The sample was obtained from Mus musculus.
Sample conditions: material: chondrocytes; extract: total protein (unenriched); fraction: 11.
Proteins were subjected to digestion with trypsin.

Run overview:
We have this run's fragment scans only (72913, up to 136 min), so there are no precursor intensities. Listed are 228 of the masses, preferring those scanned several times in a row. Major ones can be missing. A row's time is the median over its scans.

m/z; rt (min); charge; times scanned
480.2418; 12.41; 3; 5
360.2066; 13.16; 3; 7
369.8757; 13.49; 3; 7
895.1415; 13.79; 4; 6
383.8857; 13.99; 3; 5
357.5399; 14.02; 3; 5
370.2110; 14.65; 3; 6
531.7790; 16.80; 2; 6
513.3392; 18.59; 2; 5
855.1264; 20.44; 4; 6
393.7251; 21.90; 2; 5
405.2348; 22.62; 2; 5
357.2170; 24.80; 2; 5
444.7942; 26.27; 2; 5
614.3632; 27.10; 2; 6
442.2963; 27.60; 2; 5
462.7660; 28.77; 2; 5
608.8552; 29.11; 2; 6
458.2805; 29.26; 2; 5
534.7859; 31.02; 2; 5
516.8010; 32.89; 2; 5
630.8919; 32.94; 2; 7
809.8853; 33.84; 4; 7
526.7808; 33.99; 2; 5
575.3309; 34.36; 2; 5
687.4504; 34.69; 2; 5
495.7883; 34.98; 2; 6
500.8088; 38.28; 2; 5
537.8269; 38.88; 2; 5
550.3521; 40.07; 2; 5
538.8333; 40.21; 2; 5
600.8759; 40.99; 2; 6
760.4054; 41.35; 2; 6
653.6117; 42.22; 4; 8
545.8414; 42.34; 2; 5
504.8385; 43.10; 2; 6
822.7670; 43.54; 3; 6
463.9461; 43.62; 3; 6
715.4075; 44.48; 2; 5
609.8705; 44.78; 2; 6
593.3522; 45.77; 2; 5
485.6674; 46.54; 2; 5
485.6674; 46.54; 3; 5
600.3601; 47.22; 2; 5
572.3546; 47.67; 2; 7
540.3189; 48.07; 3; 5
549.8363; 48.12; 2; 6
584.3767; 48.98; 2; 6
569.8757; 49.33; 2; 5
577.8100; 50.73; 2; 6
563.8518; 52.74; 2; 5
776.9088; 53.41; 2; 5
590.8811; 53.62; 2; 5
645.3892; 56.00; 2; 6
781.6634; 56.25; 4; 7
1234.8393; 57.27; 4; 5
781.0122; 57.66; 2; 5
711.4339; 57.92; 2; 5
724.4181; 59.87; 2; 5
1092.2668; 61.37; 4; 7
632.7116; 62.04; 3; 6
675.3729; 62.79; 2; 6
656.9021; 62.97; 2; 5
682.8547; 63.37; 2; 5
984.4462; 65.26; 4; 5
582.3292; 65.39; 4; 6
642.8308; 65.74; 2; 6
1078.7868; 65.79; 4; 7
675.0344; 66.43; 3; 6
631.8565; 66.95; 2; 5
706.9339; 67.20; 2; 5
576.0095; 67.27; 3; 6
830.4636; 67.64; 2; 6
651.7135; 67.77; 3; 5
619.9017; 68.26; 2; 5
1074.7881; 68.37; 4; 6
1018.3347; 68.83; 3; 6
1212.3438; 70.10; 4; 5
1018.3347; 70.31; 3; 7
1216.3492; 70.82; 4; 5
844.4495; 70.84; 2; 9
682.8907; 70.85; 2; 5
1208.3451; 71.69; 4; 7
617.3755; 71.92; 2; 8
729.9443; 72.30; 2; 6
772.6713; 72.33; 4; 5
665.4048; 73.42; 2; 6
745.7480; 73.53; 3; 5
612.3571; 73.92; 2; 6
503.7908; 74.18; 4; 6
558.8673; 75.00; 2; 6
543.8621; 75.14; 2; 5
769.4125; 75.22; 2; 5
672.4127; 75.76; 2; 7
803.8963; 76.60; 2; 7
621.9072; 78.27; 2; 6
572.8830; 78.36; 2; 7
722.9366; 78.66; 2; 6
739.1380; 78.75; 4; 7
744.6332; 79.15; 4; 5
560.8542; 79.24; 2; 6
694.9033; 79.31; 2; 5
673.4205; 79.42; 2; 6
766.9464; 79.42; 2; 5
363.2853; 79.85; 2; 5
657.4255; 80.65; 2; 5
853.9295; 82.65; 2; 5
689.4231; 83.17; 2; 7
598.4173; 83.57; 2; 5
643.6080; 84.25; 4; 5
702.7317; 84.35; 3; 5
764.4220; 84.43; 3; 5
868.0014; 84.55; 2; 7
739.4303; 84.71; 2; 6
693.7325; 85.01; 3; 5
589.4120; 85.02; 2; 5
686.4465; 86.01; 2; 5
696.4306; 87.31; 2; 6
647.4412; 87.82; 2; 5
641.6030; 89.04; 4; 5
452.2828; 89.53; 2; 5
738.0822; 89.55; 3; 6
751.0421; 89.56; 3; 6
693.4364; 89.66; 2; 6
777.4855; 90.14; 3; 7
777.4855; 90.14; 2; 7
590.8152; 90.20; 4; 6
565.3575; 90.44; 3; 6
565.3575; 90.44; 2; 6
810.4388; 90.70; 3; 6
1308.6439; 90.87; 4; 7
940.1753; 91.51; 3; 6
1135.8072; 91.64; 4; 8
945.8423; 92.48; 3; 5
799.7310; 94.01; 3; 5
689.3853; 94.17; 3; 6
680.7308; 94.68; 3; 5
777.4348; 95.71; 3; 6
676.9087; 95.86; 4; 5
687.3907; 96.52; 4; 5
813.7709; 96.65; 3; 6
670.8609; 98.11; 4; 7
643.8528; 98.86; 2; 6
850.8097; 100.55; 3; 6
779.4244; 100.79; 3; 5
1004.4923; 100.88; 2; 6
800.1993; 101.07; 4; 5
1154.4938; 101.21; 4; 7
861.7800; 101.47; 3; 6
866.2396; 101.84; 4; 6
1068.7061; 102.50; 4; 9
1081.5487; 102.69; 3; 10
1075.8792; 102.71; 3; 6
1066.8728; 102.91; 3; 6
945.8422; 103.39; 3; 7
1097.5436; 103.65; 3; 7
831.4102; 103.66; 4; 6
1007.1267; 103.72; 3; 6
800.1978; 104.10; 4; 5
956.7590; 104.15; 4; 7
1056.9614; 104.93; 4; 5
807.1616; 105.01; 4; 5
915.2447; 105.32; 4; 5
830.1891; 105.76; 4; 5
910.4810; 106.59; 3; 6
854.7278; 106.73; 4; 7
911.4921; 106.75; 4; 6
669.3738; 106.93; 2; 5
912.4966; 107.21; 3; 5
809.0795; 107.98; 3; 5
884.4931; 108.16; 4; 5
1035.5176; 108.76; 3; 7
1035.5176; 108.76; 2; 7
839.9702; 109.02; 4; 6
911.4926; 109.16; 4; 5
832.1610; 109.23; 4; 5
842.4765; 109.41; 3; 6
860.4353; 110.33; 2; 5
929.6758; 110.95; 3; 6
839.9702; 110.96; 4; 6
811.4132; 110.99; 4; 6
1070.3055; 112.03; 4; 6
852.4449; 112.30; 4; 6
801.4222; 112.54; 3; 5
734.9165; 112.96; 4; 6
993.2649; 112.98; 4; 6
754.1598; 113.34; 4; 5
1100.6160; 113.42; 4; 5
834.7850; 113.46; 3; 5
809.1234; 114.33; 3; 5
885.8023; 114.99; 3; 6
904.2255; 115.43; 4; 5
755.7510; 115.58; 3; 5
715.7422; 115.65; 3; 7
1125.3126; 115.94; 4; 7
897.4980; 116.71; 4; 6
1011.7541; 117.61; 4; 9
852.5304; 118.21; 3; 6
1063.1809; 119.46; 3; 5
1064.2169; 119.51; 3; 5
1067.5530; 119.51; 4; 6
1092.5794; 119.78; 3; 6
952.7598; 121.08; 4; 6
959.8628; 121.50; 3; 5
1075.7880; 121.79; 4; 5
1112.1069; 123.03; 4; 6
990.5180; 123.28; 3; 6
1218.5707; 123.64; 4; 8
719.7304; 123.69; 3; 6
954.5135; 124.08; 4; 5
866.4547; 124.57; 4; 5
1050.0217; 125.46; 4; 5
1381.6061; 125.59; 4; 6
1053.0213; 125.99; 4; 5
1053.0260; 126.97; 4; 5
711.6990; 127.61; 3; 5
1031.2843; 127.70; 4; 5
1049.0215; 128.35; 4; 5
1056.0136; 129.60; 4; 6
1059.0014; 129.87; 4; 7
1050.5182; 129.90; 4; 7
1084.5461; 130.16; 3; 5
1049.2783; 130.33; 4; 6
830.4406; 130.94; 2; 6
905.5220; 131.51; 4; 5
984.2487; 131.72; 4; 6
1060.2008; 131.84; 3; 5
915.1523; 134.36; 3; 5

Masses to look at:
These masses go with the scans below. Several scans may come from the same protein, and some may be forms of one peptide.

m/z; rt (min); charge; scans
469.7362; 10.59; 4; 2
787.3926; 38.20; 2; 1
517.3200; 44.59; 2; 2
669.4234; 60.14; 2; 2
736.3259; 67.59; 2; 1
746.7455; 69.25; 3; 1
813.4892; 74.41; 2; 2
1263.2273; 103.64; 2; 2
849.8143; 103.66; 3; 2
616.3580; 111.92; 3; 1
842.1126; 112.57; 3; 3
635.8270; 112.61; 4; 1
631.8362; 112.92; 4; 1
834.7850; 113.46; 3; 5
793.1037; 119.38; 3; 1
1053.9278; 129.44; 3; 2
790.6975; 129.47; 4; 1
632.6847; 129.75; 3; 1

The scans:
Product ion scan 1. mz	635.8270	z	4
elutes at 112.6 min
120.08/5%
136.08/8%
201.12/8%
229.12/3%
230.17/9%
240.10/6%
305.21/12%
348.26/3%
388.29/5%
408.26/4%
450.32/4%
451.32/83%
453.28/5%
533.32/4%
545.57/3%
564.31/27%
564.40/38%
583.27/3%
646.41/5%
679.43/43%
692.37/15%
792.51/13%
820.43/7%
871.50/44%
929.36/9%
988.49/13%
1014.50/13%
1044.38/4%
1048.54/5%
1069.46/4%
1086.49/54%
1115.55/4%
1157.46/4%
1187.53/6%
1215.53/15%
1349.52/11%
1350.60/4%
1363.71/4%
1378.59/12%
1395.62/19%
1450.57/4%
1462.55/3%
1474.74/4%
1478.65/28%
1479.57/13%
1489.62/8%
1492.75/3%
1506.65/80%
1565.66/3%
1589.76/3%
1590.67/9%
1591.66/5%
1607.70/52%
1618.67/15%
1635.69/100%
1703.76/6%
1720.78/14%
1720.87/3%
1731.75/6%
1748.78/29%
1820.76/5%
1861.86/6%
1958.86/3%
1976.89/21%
Leading candidate: (tmtpro)-MQQQLDEYQELLDIK(tmtpro) plus a calcium ion in place of two protons (+37.947 Da), site not determined, probability 90%
From: Prelamin-A/C (Lmna, P48678)
Ions assigned: 451.32 y(1) +K(tmtpro), 564.40 y(2) +I, 679.43 y(3) +D, 792.51 y(4) +L, 1492.75 y(9), 1720.87 y(11) +LD, 564.31 b(2) +(tmtpro)-MQ, 692.37 b(3) +Q, 820.43 b(4) +Q, 1048.54 b(6) +LD, 1215.53 b(7) +E(ca), 1378.59 b(8) +Y, 1506.65 b(9) +Q, 1635.69 b(10) +E, 1748.78 b(11) +L, 1861.86 b(12) +L, 1976.89 b(13) +D, 1474.74 y(9)-18, 1589.76 y(10)-18, 1489.62 b(9)-17, 1618.67 b(10)-17, 1731.75 b(11)-17, 1958.86 b(13)-18, 408.26 a(1), 1187.53 a(7), 1350.60 a(8), 1478.65 a(9), 1607.70 a(10), 1720.78 a(11), 201.12 internal LD-28, 229.12 internal LD, 136.08 immonium Y, 305.21 cleaved tag

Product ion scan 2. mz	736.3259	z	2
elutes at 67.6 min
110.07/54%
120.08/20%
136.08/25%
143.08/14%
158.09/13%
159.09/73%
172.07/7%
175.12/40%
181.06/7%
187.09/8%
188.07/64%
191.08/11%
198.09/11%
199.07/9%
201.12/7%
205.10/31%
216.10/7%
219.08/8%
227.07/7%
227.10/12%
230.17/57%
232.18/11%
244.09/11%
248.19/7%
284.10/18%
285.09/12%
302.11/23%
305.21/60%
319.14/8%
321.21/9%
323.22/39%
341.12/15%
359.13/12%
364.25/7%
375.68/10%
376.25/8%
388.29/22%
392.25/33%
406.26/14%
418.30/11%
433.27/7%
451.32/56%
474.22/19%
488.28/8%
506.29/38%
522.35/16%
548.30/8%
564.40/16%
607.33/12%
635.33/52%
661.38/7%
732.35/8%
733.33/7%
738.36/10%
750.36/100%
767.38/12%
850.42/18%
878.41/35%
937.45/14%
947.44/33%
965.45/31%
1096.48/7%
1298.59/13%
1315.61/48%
Leading candidate: (tmtpro)-SNEDQSMGNW, probability 99%
From: Prelamin-A/C (Lmna, P48678)
Ions assigned: 205.10 y(1) +W, 319.14 y(2) +N, 392.25 b(1) +(tmtpro)-S, 506.29 b(2) +N, 635.33 b(3) +E, 750.36 b(4) +D, 878.41 b(5) +Q, 965.45 b(6) +S, 1096.48 b(7) +M, 187.09 y(1)-18, 302.11 y(2)-17, 359.13 y(3)-17, 488.28 b(2)-18, 732.35 b(4)-18, 733.33 b(4)-17, 947.44 b(6)-18, 364.25 a(1), 607.33 a(3), 850.42 a(5), 937.45 a(6), 159.09 immonium W, 305.21 cleaved tag

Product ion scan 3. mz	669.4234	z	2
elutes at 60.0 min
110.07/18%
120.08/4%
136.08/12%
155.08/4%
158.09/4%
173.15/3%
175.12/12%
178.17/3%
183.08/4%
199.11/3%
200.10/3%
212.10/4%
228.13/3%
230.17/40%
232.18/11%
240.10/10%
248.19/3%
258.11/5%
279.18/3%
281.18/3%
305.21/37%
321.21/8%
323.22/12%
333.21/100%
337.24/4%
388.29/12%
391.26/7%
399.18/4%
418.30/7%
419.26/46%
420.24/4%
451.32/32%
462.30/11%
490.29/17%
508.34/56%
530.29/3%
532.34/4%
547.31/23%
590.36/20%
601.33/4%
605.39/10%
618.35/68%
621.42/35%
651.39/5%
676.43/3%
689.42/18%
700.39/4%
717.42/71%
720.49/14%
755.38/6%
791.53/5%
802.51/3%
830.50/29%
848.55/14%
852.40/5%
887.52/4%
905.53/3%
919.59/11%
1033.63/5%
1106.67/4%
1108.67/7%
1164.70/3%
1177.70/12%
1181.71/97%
Leading candidate: (tmtpro)-NAGAVIGK(tmtpro), probability 99%
From: Heterogeneous nuclear ribonucleoprotein K (Hnrnpk, P61979)
Ions assigned: 451.32 y(1) +K(tmtpro), 508.34 y(2) +G, 621.42 y(3) +I, 720.49 y(4) +V, 791.53 y(5) +A, 848.55 y(6) +G, 919.59 y(7) +A, 419.26 b(1) +(tmtpro)-N, 490.29 b(2) +A, 547.31 b(3) +G, 618.35 b(4) +A, 717.42 b(5) +V, 830.50 b(6) +I, 887.52 b(7) +G, 530.29 b(3)-17, 601.33 b(4)-17, 700.39 b(5)-17, 391.26 a(1), 462.30 a(2), 590.36 a(4), 689.42 a(5), 802.51 a(6), 200.10 internal AGA, 228.13 internal GAV, 305.21 cleaved tag

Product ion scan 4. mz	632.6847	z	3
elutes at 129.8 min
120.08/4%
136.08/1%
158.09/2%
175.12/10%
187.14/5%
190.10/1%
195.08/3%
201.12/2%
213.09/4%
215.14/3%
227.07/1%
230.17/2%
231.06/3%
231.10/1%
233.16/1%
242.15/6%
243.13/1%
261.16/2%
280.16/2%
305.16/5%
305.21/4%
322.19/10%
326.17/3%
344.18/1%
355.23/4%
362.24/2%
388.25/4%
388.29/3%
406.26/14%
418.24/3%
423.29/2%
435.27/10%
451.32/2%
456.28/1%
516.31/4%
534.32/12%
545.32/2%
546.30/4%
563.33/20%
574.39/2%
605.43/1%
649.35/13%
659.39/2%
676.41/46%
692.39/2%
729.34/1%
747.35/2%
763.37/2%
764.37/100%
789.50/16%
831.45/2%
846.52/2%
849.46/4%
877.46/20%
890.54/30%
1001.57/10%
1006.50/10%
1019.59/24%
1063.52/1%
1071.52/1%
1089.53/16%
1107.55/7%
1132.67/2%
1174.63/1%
Leading candidate: (tmtpro)-TQDDIETILQLFR, probability 99%
From: KN motif and ankyrin repeat domain-containing protein 2 (Kank2, Q8BX02)
Ions assigned: 175.12 y(1) +R, 322.19 y(2) +F, 435.27 y(3) +L, 563.33 y(4) +Q, 676.41 y(5) +L, 789.50 y(6) +I, 890.54 y(7) +T, 1019.59 y(8) +E, 1132.67 y(9) +I, 406.26 b(1) +(tmtpro)-T, 534.32 b(2) +Q, 649.35 b(3) +D, 764.37 b(4) +D, 877.46 b(5) +I, 1006.50 b(6) +E, 1107.55 b(7) +T, 158.09 y(1)-17, 305.16 y(2)-17, 418.24 y(3)-17, 545.32 y(4)-18, 546.30 y(4)-17, 659.39 y(5)-17, 1001.57 y(8)-18, 516.31 b(2)-18, 747.35 b(4)-17, 1089.53 b(7)-18, 849.46 a(5), 187.14 internal TI-28, 213.09 internal ET-18, 215.14 internal TI, 231.06 internal DD, 231.10 internal ET, 242.15 internal LQ, 243.13 internal IE, 326.17 internal IET-18, 344.18 internal IET, 355.23 internal ILQ, 456.28 internal TILQ, 120.08 immonium F, 305.21 cleaved tag

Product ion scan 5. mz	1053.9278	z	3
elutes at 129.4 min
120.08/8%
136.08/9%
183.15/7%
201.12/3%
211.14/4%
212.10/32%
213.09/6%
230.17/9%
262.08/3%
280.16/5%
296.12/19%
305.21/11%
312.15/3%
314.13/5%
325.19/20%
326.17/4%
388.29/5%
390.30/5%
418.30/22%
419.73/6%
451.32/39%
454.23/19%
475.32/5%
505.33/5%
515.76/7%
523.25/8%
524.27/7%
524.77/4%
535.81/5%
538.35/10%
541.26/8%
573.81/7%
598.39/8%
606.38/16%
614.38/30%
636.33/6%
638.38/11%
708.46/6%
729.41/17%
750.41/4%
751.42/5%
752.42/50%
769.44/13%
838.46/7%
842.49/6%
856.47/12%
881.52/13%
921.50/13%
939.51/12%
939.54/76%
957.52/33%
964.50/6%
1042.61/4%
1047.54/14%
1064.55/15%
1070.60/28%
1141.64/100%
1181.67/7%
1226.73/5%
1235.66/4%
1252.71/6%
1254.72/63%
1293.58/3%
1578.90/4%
Leading candidate: (tmtpro)-ISTYSTIAIPNIESIAELPLDYK(tmtpro), probability 99%
From: 5'-nucleotidase domain-containing protein 1 (Nt5dc1, Q8C5P5)
Ions assigned: 451.32 y(1) +K(tmtpro), 614.38 y(2) +Y, 729.41 y(3) +D, 842.49 y(4) +L, 939.54 y(5) +P, 1181.67 y(7) +EL, 1252.71 y(8) +A, 418.30 b(1) +(tmtpro)-I, 505.33 b(2) +S, 606.38 b(3) +T, 769.44 b(4) +Y, 856.47 b(5) +S, 957.52 b(6) +T, 1070.60 b(7) +I, 1141.64 b(8) +A, 1254.72 b(9) +I, 1578.90 b(12) +PNI, 751.42 b(4)-18, 838.46 b(5)-18, 939.51 b(6)-18, 390.30 a(1), 1042.61 a(7), 1226.73 a(9), 183.15 internal IP-28, 201.12 internal SI, 211.14 internal IP, 212.10 internal PN, 325.19 internal IPN, 326.17 internal PLD, 454.23 internal PNIE, 541.26 internal PNIES, 136.08 immonium Y, 305.21 cleaved tag

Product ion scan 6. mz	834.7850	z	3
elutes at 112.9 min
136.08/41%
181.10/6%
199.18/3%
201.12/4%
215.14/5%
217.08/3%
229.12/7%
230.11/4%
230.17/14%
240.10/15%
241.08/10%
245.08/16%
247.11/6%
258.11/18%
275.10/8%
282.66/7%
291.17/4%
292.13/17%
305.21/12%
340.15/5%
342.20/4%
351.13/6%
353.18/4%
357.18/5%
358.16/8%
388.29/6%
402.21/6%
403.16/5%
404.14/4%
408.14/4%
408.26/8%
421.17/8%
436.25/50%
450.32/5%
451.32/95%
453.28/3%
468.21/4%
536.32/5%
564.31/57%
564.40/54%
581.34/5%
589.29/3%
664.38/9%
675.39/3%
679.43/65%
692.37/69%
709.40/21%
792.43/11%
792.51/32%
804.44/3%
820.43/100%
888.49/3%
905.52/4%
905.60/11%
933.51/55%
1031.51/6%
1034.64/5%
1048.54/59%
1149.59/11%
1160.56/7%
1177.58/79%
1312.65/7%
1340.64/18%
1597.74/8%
Relative to scan 1, this peptide measures about 37.95 Da lighter. Shared peaks include scan 1's b(2), b(3), b(4), b(6), y(1), y(2), y(3) and y(4). Shifted by that mass: that scan's b(7) to 1177.58, b(8) to 1340.64, b(10) to 1597.74.
Leading candidate: (tmtpro)-MQQQLDEYQELLDIK(tmtpro), probability 99%
From: Prelamin-A/C (Lmna, P48678)
Ions assigned: 451.32 y(1) +K(tmtpro), 564.40 y(2) +I, 679.43 y(3) +D, 792.51 y(4) +L, 905.60 y(5) +L, 1034.64 y(6) +E, 436.25 b(1) +(tmtpro)-M, 564.31 b(2) +Q, 692.37 b(3) +Q, 820.43 b(4) +Q, 933.51 b(5) +L, 1048.54 b(6) +D, 1177.58 b(7) +E, 1340.64 b(8) +Y, 1597.74 b(10) +QE, 1031.51 b(6)-17, 1160.56 b(7)-17, 408.26 a(1), 536.32 a(2), 664.38 a(3), 792.43 a(4), 905.52 a(5), 1149.59 a(7), 1312.65 a(8), 201.12 internal LD-28, 217.08 internal DE-28, 229.12 internal LD, 230.11 internal QE-28, 240.10 internal QE-18, 245.08 internal DE, 258.11 internal QE, 292.13 internal YQ, 340.15 internal LDE-18, 342.20 internal LLD, 357.18 internal QLD, 358.16 internal LDE, 403.16 internal EYQ-18, 408.14 internal DEY, 421.17 internal EYQ, 136.08 immonium Y, 305.21 cleaved tag

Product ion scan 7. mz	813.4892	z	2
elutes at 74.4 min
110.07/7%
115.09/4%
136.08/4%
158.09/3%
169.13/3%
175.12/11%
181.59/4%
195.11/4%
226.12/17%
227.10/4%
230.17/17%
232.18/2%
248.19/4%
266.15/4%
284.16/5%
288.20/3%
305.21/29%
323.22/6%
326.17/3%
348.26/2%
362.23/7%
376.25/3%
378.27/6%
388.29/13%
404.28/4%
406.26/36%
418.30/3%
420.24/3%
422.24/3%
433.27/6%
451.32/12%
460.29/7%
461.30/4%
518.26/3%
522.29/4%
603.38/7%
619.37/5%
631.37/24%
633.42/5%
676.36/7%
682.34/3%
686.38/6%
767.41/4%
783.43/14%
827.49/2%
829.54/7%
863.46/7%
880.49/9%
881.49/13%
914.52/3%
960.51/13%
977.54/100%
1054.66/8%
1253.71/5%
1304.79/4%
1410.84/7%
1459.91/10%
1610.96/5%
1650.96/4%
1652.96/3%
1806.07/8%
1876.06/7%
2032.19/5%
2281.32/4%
Leading candidate: unknown

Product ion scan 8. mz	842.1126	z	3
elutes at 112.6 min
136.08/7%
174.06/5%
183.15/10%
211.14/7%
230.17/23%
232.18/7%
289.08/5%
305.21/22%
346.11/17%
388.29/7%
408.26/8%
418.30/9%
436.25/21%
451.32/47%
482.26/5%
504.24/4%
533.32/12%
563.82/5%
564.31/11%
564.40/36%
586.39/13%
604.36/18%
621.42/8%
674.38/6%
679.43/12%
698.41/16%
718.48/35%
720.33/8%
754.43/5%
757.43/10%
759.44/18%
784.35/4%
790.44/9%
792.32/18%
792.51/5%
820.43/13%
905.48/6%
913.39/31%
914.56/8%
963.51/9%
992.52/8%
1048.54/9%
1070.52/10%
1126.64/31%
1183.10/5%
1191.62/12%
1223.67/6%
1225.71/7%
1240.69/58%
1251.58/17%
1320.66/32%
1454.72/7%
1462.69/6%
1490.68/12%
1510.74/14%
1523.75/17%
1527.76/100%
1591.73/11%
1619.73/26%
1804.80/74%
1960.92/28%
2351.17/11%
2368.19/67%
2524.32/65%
Relative to scan 6, this peptide measures about 21.98 Da heavier. Recurring here: scan 6's b(1), b(2), b(4), b(6), y(1), y(2), y(3) and y(4). Shifted by that mass: scan 6's b(10) to 1619.73.
Leading candidate: (tmtpro)-MQQQLDEYQELLDIK(tmtpro) with a sodium ion in place of a proton (+21.982 Da); the site is not settled, probability 90%
From: Prelamin-A/C (Lmna, P48678)
Ions assigned: 451.32 y(1) +K(tmtpro), 564.40 y(2) +I, 679.43 y(3) +D, 792.51 y(4) +L, 436.25 b(1) +(tmtpro)-M, 564.31 b(2) +Q, 820.43 b(4) +QQ, 1048.54 b(6) +LD, 1490.68 b(9) +E(na)YQ, 1619.73 b(10) +E, 1960.92 b(13) +LLD, 408.26 a(1), 1462.69 a(9), 1591.73 a(10), 2524.32 prec, 136.08 immonium Y, 305.21 cleaved tag

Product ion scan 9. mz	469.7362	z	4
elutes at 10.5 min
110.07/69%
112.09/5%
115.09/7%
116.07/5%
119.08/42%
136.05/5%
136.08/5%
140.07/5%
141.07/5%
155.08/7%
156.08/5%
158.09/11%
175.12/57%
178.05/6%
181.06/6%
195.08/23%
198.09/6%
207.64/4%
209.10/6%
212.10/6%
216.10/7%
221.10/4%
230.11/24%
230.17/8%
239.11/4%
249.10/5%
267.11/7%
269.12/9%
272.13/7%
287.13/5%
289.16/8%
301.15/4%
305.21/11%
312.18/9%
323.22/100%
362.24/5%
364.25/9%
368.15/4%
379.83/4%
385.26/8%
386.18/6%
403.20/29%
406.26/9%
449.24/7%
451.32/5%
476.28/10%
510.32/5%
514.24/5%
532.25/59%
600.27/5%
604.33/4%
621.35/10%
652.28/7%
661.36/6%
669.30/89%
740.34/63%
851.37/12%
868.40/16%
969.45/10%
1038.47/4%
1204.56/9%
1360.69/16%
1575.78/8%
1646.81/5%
Leading candidate: (tmtpro)-TQASQSTQAHENNR, probability 99%
From: Coronin-7 (Coro7, Q9D2V7)
Ions assigned: 175.12 y(1) +R, 289.16 y(2) +N, 403.20 y(3) +N, 532.25 y(4) +E, 669.30 y(5) +H, 740.34 y(6) +A, 868.40 y(7) +Q, 969.45 y(8) +T, 406.26 b(1) +(tmtpro)-T, 158.09 y(1)-17, 272.13 y(2)-17, 386.18 y(3)-17, 514.24 y(4)-18, 652.28 y(5)-17, 851.37 y(7)-17, 1038.47 y(9)-18, 198.09 internal SQ-18, 209.10 internal AH, 212.10 internal TQ-18, 216.10 internal SQ, 230.11 internal TQ, 239.11 internal HE-28, 249.10 internal HE-18, 267.11 internal HE, 269.12 internal QAS-18, 287.13 internal QAS, 301.15 internal TQA, 110.07 immonium H, 112.09 immonium R-17, 305.21 cleaved tag

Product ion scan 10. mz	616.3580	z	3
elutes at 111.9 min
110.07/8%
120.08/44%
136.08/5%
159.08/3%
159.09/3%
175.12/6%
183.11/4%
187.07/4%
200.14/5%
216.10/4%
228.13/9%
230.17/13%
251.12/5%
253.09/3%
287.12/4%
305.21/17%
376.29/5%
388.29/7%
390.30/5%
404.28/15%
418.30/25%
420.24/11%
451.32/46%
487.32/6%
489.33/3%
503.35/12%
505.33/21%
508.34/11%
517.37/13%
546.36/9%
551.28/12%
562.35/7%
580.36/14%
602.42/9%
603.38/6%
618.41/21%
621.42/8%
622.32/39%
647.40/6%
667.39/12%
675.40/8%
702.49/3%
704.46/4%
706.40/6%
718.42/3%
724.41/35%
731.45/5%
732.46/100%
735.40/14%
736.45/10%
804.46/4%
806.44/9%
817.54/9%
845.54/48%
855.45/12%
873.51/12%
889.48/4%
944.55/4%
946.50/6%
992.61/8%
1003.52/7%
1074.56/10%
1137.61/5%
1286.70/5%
Leading candidate: (tmtpro)-LSINLFMGSEK(tmtpro), probability 99%
From: VPS35 endosomal protein-sorting factor-like (Vps35l, Q8BWQ6)
Ions assigned: 451.32 y(1) +K(tmtpro), 580.36 y(2) +E, 667.39 y(3) +S, 724.41 y(4) +G, 855.45 y(5) +M, 418.30 b(1) +(tmtpro)-L, 505.33 b(2) +S, 618.41 b(3) +I, 732.46 b(4) +N, 845.54 b(5) +L, 992.61 b(6) +F, 562.35 y(2)-18, 706.40 y(4)-18, 487.32 b(2)-18, 390.30 a(1), 704.46 a(4), 817.54 a(5), 200.14 internal IN-28, 228.13 internal IN, 120.08 immonium F, 305.21 cleaved tag

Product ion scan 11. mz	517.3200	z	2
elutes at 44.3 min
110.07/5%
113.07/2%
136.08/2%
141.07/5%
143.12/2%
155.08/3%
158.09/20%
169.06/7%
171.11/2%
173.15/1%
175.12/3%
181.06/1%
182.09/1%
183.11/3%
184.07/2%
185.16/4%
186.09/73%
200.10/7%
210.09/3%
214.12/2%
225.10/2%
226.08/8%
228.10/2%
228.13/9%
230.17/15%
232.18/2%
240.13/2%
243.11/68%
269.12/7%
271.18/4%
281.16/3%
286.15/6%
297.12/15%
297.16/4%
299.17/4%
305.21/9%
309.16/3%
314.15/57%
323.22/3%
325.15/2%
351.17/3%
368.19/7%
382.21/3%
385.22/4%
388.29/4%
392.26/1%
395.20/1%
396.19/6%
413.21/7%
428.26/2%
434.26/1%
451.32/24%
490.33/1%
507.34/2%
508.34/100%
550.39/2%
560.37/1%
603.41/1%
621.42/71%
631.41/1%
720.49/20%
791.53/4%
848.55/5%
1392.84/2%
Relative to scan 3, the neutral mass is about 304.21 Da lighter. Recurring here: that scan's y(1), y(2), y(3), y(4), y(5) and y(6). Shifted by that mass: scan 3's b(2) to 186.09, b(3) to 243.11, b(4) to 314.15, b(5) to 413.21.
Leading candidate: NAGAVIGK(tmtpro), probability 99%
From: Heterogeneous nuclear ribonucleoprotein K (Hnrnpk, P61979)
Ions assigned: 451.32 y(1) +K(tmtpro), 508.34 y(2) +G, 621.42 y(3) +I, 720.49 y(4) +V, 791.53 y(5) +A, 848.55 y(6) +G, 186.09 b(2) +NA, 243.11 b(3) +G, 314.15 b(4) +A, 413.21 b(5) +V, 490.33 y(2)-18, 603.41 y(3)-18, 169.06 b(2)-17, 225.10 b(3)-18, 226.08 b(3)-17, 297.12 b(4)-17, 395.20 b(5)-18, 396.19 b(5)-17, 158.09 a(2), 286.15 a(4), 385.22 a(5), 143.12 internal AV-28, 171.11 internal AV, 200.10 internal AGA, 228.13 internal GAV, 299.17 internal AGAV, 305.21 cleaved tag

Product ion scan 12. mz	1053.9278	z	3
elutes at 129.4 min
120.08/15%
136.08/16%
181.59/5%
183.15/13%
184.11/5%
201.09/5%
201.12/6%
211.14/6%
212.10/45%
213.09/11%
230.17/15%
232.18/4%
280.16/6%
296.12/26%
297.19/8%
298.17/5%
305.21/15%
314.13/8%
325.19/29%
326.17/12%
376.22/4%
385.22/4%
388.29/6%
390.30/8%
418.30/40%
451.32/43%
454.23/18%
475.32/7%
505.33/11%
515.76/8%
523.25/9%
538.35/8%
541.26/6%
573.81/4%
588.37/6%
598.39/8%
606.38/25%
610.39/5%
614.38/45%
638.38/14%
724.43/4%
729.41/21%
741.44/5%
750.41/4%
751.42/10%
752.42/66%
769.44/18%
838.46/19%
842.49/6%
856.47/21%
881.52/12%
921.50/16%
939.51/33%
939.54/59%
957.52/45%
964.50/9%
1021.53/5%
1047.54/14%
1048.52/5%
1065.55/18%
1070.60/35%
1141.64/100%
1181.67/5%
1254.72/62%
The same precursor as scan 5 and at about the same time. The peaks in common include that scan's b(8), b(9), y(1), y(2), y(3), y(4), y(5) and y(7).
Leading candidate: (tmtpro)-ISTYSTIAIPNIESIAELPLDYK(tmtpro), probability 99%
From: 5'-nucleotidase domain-containing protein 1 (Nt5dc1, Q8C5P5)
Ions assigned: 451.32 y(1) +K(tmtpro), 614.38 y(2) +Y, 729.41 y(3) +D, 842.49 y(4) +L, 939.54 y(5) +P, 1181.67 y(7) +EL, 418.30 b(1) +(tmtpro)-I, 505.33 b(2) +S, 606.38 b(3) +T, 769.44 b(4) +Y, 856.47 b(5) +S, 957.52 b(6) +T, 1070.60 b(7) +I, 1141.64 b(8) +A, 1254.72 b(9) +I, 588.37 b(3)-18, 751.42 b(4)-18, 838.46 b(5)-18, 939.51 b(6)-18, 390.30 a(1), 741.44 a(4), 183.15 internal IP-28, 184.11 internal PN-28, 201.09 internal AE, 201.12 internal SI, 211.14 internal IP, 212.10 internal PN, 325.19 internal IPN, 326.17 internal PLD, 454.23 internal PNIE, 541.26 internal PNIES, 136.08 immonium Y, 305.21 cleaved tag

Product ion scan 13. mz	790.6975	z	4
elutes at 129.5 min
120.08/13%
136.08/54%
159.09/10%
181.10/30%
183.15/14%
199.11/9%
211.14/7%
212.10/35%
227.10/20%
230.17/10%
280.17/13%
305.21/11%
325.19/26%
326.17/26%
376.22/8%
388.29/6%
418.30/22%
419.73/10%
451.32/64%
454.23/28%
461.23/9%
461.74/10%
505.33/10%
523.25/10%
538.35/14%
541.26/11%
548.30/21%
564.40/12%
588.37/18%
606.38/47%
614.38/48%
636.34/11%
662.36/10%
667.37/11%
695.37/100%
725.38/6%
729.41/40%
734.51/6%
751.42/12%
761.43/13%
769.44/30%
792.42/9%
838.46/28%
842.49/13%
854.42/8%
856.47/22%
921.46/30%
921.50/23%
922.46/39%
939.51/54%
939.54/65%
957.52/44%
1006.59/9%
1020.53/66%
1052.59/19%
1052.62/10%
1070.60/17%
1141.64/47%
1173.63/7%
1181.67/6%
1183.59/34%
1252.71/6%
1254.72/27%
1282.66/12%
The same neutral mass as scan 5, at another charge and at about the same time. The peaks in common include scan 5's b(9), y(1), y(2), y(3), y(4), y(5), y(7) and y(8).
Leading candidate: (tmtpro)-ISTYSTIAIPNIESIAELPLDYK(tmtpro), probability 99%
From: 5'-nucleotidase domain-containing protein 1 (Nt5dc1, Q8C5P5)
Ions assigned: 451.32 y(1) +K(tmtpro), 614.38 y(2) +Y, 729.41 y(3) +D, 842.49 y(4) +L, 939.54 y(5) +P, 1052.62 y(6) +L, 1181.67 y(7) +E, 1252.71 y(8) +A, 418.30 b(1) +(tmtpro)-I, 505.33 b(2) +S, 606.38 b(3) +T, 769.44 b(4) +Y, 856.47 b(5) +S, 957.52 b(6) +T, 1070.60 b(7) +I, 1141.64 b(8) +A, 1254.72 b(9) +I, 588.37 b(3)-18, 751.42 b(4)-18, 838.46 b(5)-18, 939.51 b(6)-18, 1052.59 b(7)-18, 183.15 internal IP-28, 211.14 internal IP, 212.10 internal PN, 325.19 internal IPN, 326.17 internal PLD, 454.23 internal PNIE, 541.26 internal PNIES, 136.08 immonium Y, 305.21 cleaved tag

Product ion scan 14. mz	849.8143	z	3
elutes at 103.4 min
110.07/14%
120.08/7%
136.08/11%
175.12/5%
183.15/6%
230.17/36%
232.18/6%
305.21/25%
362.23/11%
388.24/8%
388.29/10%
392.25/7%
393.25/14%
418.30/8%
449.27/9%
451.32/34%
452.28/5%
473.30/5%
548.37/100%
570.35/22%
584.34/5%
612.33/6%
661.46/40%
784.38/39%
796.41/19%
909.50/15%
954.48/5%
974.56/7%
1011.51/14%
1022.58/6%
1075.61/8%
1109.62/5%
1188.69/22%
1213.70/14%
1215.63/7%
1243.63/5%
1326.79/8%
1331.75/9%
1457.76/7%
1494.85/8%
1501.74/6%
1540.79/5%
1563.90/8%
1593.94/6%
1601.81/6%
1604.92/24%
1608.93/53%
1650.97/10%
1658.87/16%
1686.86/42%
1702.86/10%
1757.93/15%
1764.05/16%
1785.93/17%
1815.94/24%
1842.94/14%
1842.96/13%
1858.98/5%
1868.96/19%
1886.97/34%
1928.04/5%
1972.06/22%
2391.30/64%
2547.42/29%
Leading candidate: no confident match

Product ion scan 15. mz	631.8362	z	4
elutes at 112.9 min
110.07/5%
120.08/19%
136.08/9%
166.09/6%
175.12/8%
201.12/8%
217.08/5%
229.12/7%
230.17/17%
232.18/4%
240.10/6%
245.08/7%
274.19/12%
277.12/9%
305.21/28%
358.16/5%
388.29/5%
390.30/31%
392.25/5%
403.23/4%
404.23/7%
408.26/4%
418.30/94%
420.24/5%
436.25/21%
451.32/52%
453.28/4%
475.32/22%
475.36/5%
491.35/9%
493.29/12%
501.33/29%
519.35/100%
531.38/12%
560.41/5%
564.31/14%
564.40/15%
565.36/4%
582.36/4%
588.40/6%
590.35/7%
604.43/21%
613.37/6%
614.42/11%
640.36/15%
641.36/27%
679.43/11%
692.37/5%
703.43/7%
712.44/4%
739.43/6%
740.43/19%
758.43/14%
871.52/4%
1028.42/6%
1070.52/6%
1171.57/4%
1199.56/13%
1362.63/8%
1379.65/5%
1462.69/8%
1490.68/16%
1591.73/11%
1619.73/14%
The same neutral mass as scan 8, in a different charge state and at about the same time. A modification may sit on another residue here, which would move the fragments between the two sites. The peaks in common include that scan's b(1), b(2), b(9), b(10), y(1), y(2) and y(3).
Leading candidate: (tmtpro)-MQQQLDEYQELLDIK(tmtpro) plus a sodium ion in place of a proton (+21.982 Da), site not determined, probability 90%
From: Prelamin-A/C (Lmna, P48678)
Ions assigned: 451.32 y(1) +K(tmtpro), 564.40 y(2) +I, 679.43 y(3) +D, 436.25 b(1) +(tmtpro)-M, 564.31 b(2) +Q, 692.37 b(3) +Q, 1070.52 b(6) +QLD(na), 1199.56 b(7) +E, 1362.63 b(8) +Y, 1490.68 b(9) +Q, 1619.73 b(10) +E, 408.26 a(1), 1171.57 a(7), 1462.69 a(9), 1591.73 a(10), 136.08 immonium Y, 305.21 cleaved tag

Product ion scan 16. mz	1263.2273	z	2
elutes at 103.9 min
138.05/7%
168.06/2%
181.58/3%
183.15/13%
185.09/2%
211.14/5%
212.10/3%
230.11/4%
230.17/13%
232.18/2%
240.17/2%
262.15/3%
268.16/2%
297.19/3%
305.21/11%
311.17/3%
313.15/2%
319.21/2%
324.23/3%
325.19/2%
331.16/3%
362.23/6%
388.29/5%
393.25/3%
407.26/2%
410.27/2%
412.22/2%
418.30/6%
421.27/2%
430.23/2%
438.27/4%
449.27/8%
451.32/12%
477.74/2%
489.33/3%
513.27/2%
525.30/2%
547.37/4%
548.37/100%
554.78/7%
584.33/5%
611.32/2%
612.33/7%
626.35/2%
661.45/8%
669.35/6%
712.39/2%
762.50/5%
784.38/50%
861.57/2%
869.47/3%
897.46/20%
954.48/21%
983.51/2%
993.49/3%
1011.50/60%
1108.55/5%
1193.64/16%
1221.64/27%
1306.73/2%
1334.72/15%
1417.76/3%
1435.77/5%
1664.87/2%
Leading candidate: (tmtpro)-GSYGDLGGPIITTQVTIPK(tmtpro), probability 99%
From: Heterogeneous nuclear ribonucleoprotein K (Hnrnpk, P61979)
Ions assigned: 451.32 y(1) +K(tmtpro), 548.37 y(2) +P, 661.45 y(3) +I, 762.50 y(4) +T, 861.57 y(5) +V, 362.23 b(1) +(tmtpro)-G, 449.27 b(2) +S, 612.33 b(3) +Y, 669.35 b(4) +G, 784.38 b(5) +D, 897.46 b(6) +L, 954.48 b(7) +G, 1011.50 b(8) +G, 1108.55 b(9) +P, 1221.64 b(10) +I, 1334.72 b(11) +I, 1435.77 b(12) +T, 1664.87 b(14) +TQ, 993.49 b(8)-18, 1417.76 b(12)-18, 421.27 a(2), 584.33 a(3), 869.47 a(6), 983.51 a(8), 1193.64 a(10), 1306.73 a(11), 183.15 internal PI-28, 211.14 internal PI, 212.10 internal GGP, 230.11 internal TQ, 268.16 internal GPI, 313.15 internal TTQ-18, 324.23 internal PII, 325.19 internal LGGP, 331.16 internal TTQ, 430.23 internal TTQV, 305.21 cleaved tag

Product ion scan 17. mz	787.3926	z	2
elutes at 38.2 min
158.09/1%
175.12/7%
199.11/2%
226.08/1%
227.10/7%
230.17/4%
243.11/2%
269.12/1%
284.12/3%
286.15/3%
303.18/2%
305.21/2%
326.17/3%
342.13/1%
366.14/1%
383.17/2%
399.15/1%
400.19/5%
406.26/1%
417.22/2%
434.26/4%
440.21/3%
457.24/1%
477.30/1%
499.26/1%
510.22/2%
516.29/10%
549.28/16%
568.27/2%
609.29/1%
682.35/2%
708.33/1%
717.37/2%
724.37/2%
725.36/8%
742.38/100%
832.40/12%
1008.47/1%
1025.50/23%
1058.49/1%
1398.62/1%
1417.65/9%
Leading candidate: (tmtpro)-EDPADPEVNQR, probability 99%
From: KN motif and ankyrin repeat domain-containing protein 2 (Kank2, Q8BX02)
Ions assigned: 175.12 y(1) +R, 303.18 y(2) +Q, 417.22 y(3) +N, 516.29 y(4) +V, 742.38 y(6) +PE, 1025.50 y(9) +PAD, 434.26 b(1) +(tmtpro)-E, 549.28 b(2) +D, 717.37 b(4) +PA, 832.40 b(5) +D, 1058.49 b(7) +PE, 158.09 y(1)-17, 286.15 y(2)-17, 400.19 y(3)-17, 499.26 y(4)-17, 724.37 y(6)-18, 725.36 y(6)-17, 1008.47 y(9)-17, 406.26 a(1), 199.11 internal PE-28, 227.10 internal PE, 243.11 internal NQ, 284.12 internal DPA, 326.17 internal PEV, 342.13 internal DPE, 399.15 internal DPAD, 440.21 internal PEVN, 510.22 internal PADPE, 568.27 internal PEVNQ, 609.29 internal PADPEV, 305.21 cleaved tag

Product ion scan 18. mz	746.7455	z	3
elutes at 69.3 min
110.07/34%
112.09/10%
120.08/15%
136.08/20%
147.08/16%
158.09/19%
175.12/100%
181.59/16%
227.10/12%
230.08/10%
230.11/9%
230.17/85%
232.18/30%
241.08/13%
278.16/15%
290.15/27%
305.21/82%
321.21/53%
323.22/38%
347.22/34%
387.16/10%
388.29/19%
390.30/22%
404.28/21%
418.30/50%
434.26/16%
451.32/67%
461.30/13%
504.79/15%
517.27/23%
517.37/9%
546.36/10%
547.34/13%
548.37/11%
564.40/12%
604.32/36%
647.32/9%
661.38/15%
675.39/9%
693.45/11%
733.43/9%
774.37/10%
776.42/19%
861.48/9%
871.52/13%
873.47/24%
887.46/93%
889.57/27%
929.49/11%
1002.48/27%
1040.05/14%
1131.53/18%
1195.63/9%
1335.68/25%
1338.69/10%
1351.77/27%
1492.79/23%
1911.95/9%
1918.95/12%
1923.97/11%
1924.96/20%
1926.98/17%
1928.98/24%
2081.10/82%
Leading candidate: (tmtpro)-LQEK(tmtpro)EDLQELNDR, probability 99%
From: Prelamin-A/C (Lmna, P48678)
Ions assigned: 175.12 y(1) +R, 290.15 y(2) +D, 517.27 y(4) +LN, 774.37 y(6) +QE, 887.46 y(7) +L, 1002.48 y(8) +D, 1131.53 y(9) +E, 418.30 b(1) +(tmtpro)-L, 546.36 b(2) +Q, 1351.77 b(6), 861.48 b(9)(2+) +LQE, 158.09 y(1)-17, 387.16 y(3)-17, 390.30 a(1), 112.09 immonium R-17, 305.21 cleaved tag

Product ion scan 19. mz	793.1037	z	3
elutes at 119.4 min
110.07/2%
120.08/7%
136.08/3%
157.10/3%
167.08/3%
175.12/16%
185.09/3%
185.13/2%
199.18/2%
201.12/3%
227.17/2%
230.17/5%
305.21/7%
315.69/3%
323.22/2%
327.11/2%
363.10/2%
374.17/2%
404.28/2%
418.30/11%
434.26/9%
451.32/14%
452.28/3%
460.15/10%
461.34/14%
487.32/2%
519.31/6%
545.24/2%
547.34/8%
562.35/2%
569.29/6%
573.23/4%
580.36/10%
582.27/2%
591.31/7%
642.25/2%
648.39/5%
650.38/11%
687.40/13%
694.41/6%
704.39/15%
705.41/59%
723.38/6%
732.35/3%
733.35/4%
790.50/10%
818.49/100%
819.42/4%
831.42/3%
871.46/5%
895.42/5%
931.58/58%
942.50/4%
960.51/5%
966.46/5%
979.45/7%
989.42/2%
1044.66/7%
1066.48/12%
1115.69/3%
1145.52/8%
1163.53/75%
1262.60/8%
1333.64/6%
Leading candidate: (tmtpro)-EITGLLLAVPSC(cam)DISLTDR, probability 99%
From: KN motif and ankyrin repeat domain-containing protein 2 (Kank2, Q8BX02)
Ions assigned: 175.12 y(1) +R, 591.31 y(5), 704.39 y(6) +I, 819.42 y(7) +D, 979.45 y(8) +C(cam), 1066.48 y(9) +S, 1163.53 y(10) +P, 582.27 y(10)(2+), 1262.60 y(11) +V, 1333.64 y(12) +A, 434.26 b(1) +(tmtpro)-E, 547.34 b(2) +I, 648.39 b(3) +T, 705.41 b(4) +G, 818.49 b(5) +L, 931.58 b(6) +L, 1044.66 b(7) +L, 1115.69 b(8) +A, 374.17 y(3)-17, 1145.52 y(10)-18, 687.40 b(4)-18, 790.50 a(5), 157.10 internal PS-28, 167.08 internal PS-18, 185.09 internal PS, 185.13 internal LA, 199.18 internal LL-28, 201.12 internal IS, 227.17 internal LL, 363.10 internal SC(cam)D, 460.15 internal PSC(cam)D, 573.23 internal PSC(cam)DI, 305.21 cleaved tag

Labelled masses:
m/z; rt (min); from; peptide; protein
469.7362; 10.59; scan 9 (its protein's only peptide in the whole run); (tmtpro)-TQASQSTQAHENNR; Coro7 (rests on one peptide)
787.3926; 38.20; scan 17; (tmtpro)-EDPADPEVNQR; Kank2
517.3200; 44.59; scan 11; NAGAVIGK(tmtpro); Hnrnpk
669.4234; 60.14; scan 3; (tmtpro)-NAGAVIGK(tmtpro); Hnrnpk
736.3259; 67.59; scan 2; (tmtpro)-SNEDQSMGNW; Lmna
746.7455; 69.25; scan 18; (tmtpro)-LQEK(tmtpro)EDLQELNDR; Lmna
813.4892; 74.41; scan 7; unlabelled; -
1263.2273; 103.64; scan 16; (tmtpro)-GSYGDLGGPIITTQVTIPK(tmtpro); Hnrnpk
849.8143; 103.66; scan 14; unlabelled; -
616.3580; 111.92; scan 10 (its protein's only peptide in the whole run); (tmtpro)-LSINLFMGSEK(tmtpro); Vps35l (rests on one peptide)
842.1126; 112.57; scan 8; (tmtpro)-MQQQLDEYQELLDIK(tmtpro) plus a sodium ion in place of a proton (+21.982 Da), site not determined; Lmna
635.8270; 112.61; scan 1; (tmtpro)-MQQQLDEYQELLDIK(tmtpro), carrying a calcium ion in place of two protons (+37.947 Da) at an undetermined site; Lmna
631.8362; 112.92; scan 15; (tmtpro)-MQQQLDEYQELLDIK(tmtpro) with a sodium ion in place of a proton (+21.982 Da) (unlocalised); Lmna
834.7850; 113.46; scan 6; (tmtpro)-MQQQLDEYQELLDIK(tmtpro); Lmna
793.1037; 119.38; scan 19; (tmtpro)-EITGLLLAVPSC(cam)DISLTDR; Kank2
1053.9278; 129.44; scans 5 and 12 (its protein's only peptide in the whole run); (tmtpro)-ISTYSTIAIPNIESIAELPLDYK(tmtpro); Nt5dc1 (rests on one peptide)
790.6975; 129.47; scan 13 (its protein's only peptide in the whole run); (tmtpro)-ISTYSTIAIPNIESIAELPLDYK(tmtpro); Nt5dc1 (rests on one peptide)
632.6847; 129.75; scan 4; (tmtpro)-TQDDIETILQLFR; Kank2

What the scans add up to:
- Scans 1, 2, 6, 8, 15 and 18: 3 peptides of Prelamin-A/C (Lmna, P48678). These scans cover residues 29-41, 352-366 and 458-467 of its 665 residues.
- Scans 3, 11 and 16: 2 peptides of Heterogeneous nuclear ribonucleoprotein K (Hnrnpk, P61979). These scans cover residues 53-60 and 378-396 of its 463 residues.
- Scans 4, 17 and 19: 3 peptides of KN motif and ankyrin repeat domain-containing protein 2 (Kank2, Q8BX02). These scans cover residues 480-490, 707-719 and 778-796 of its 843 residues.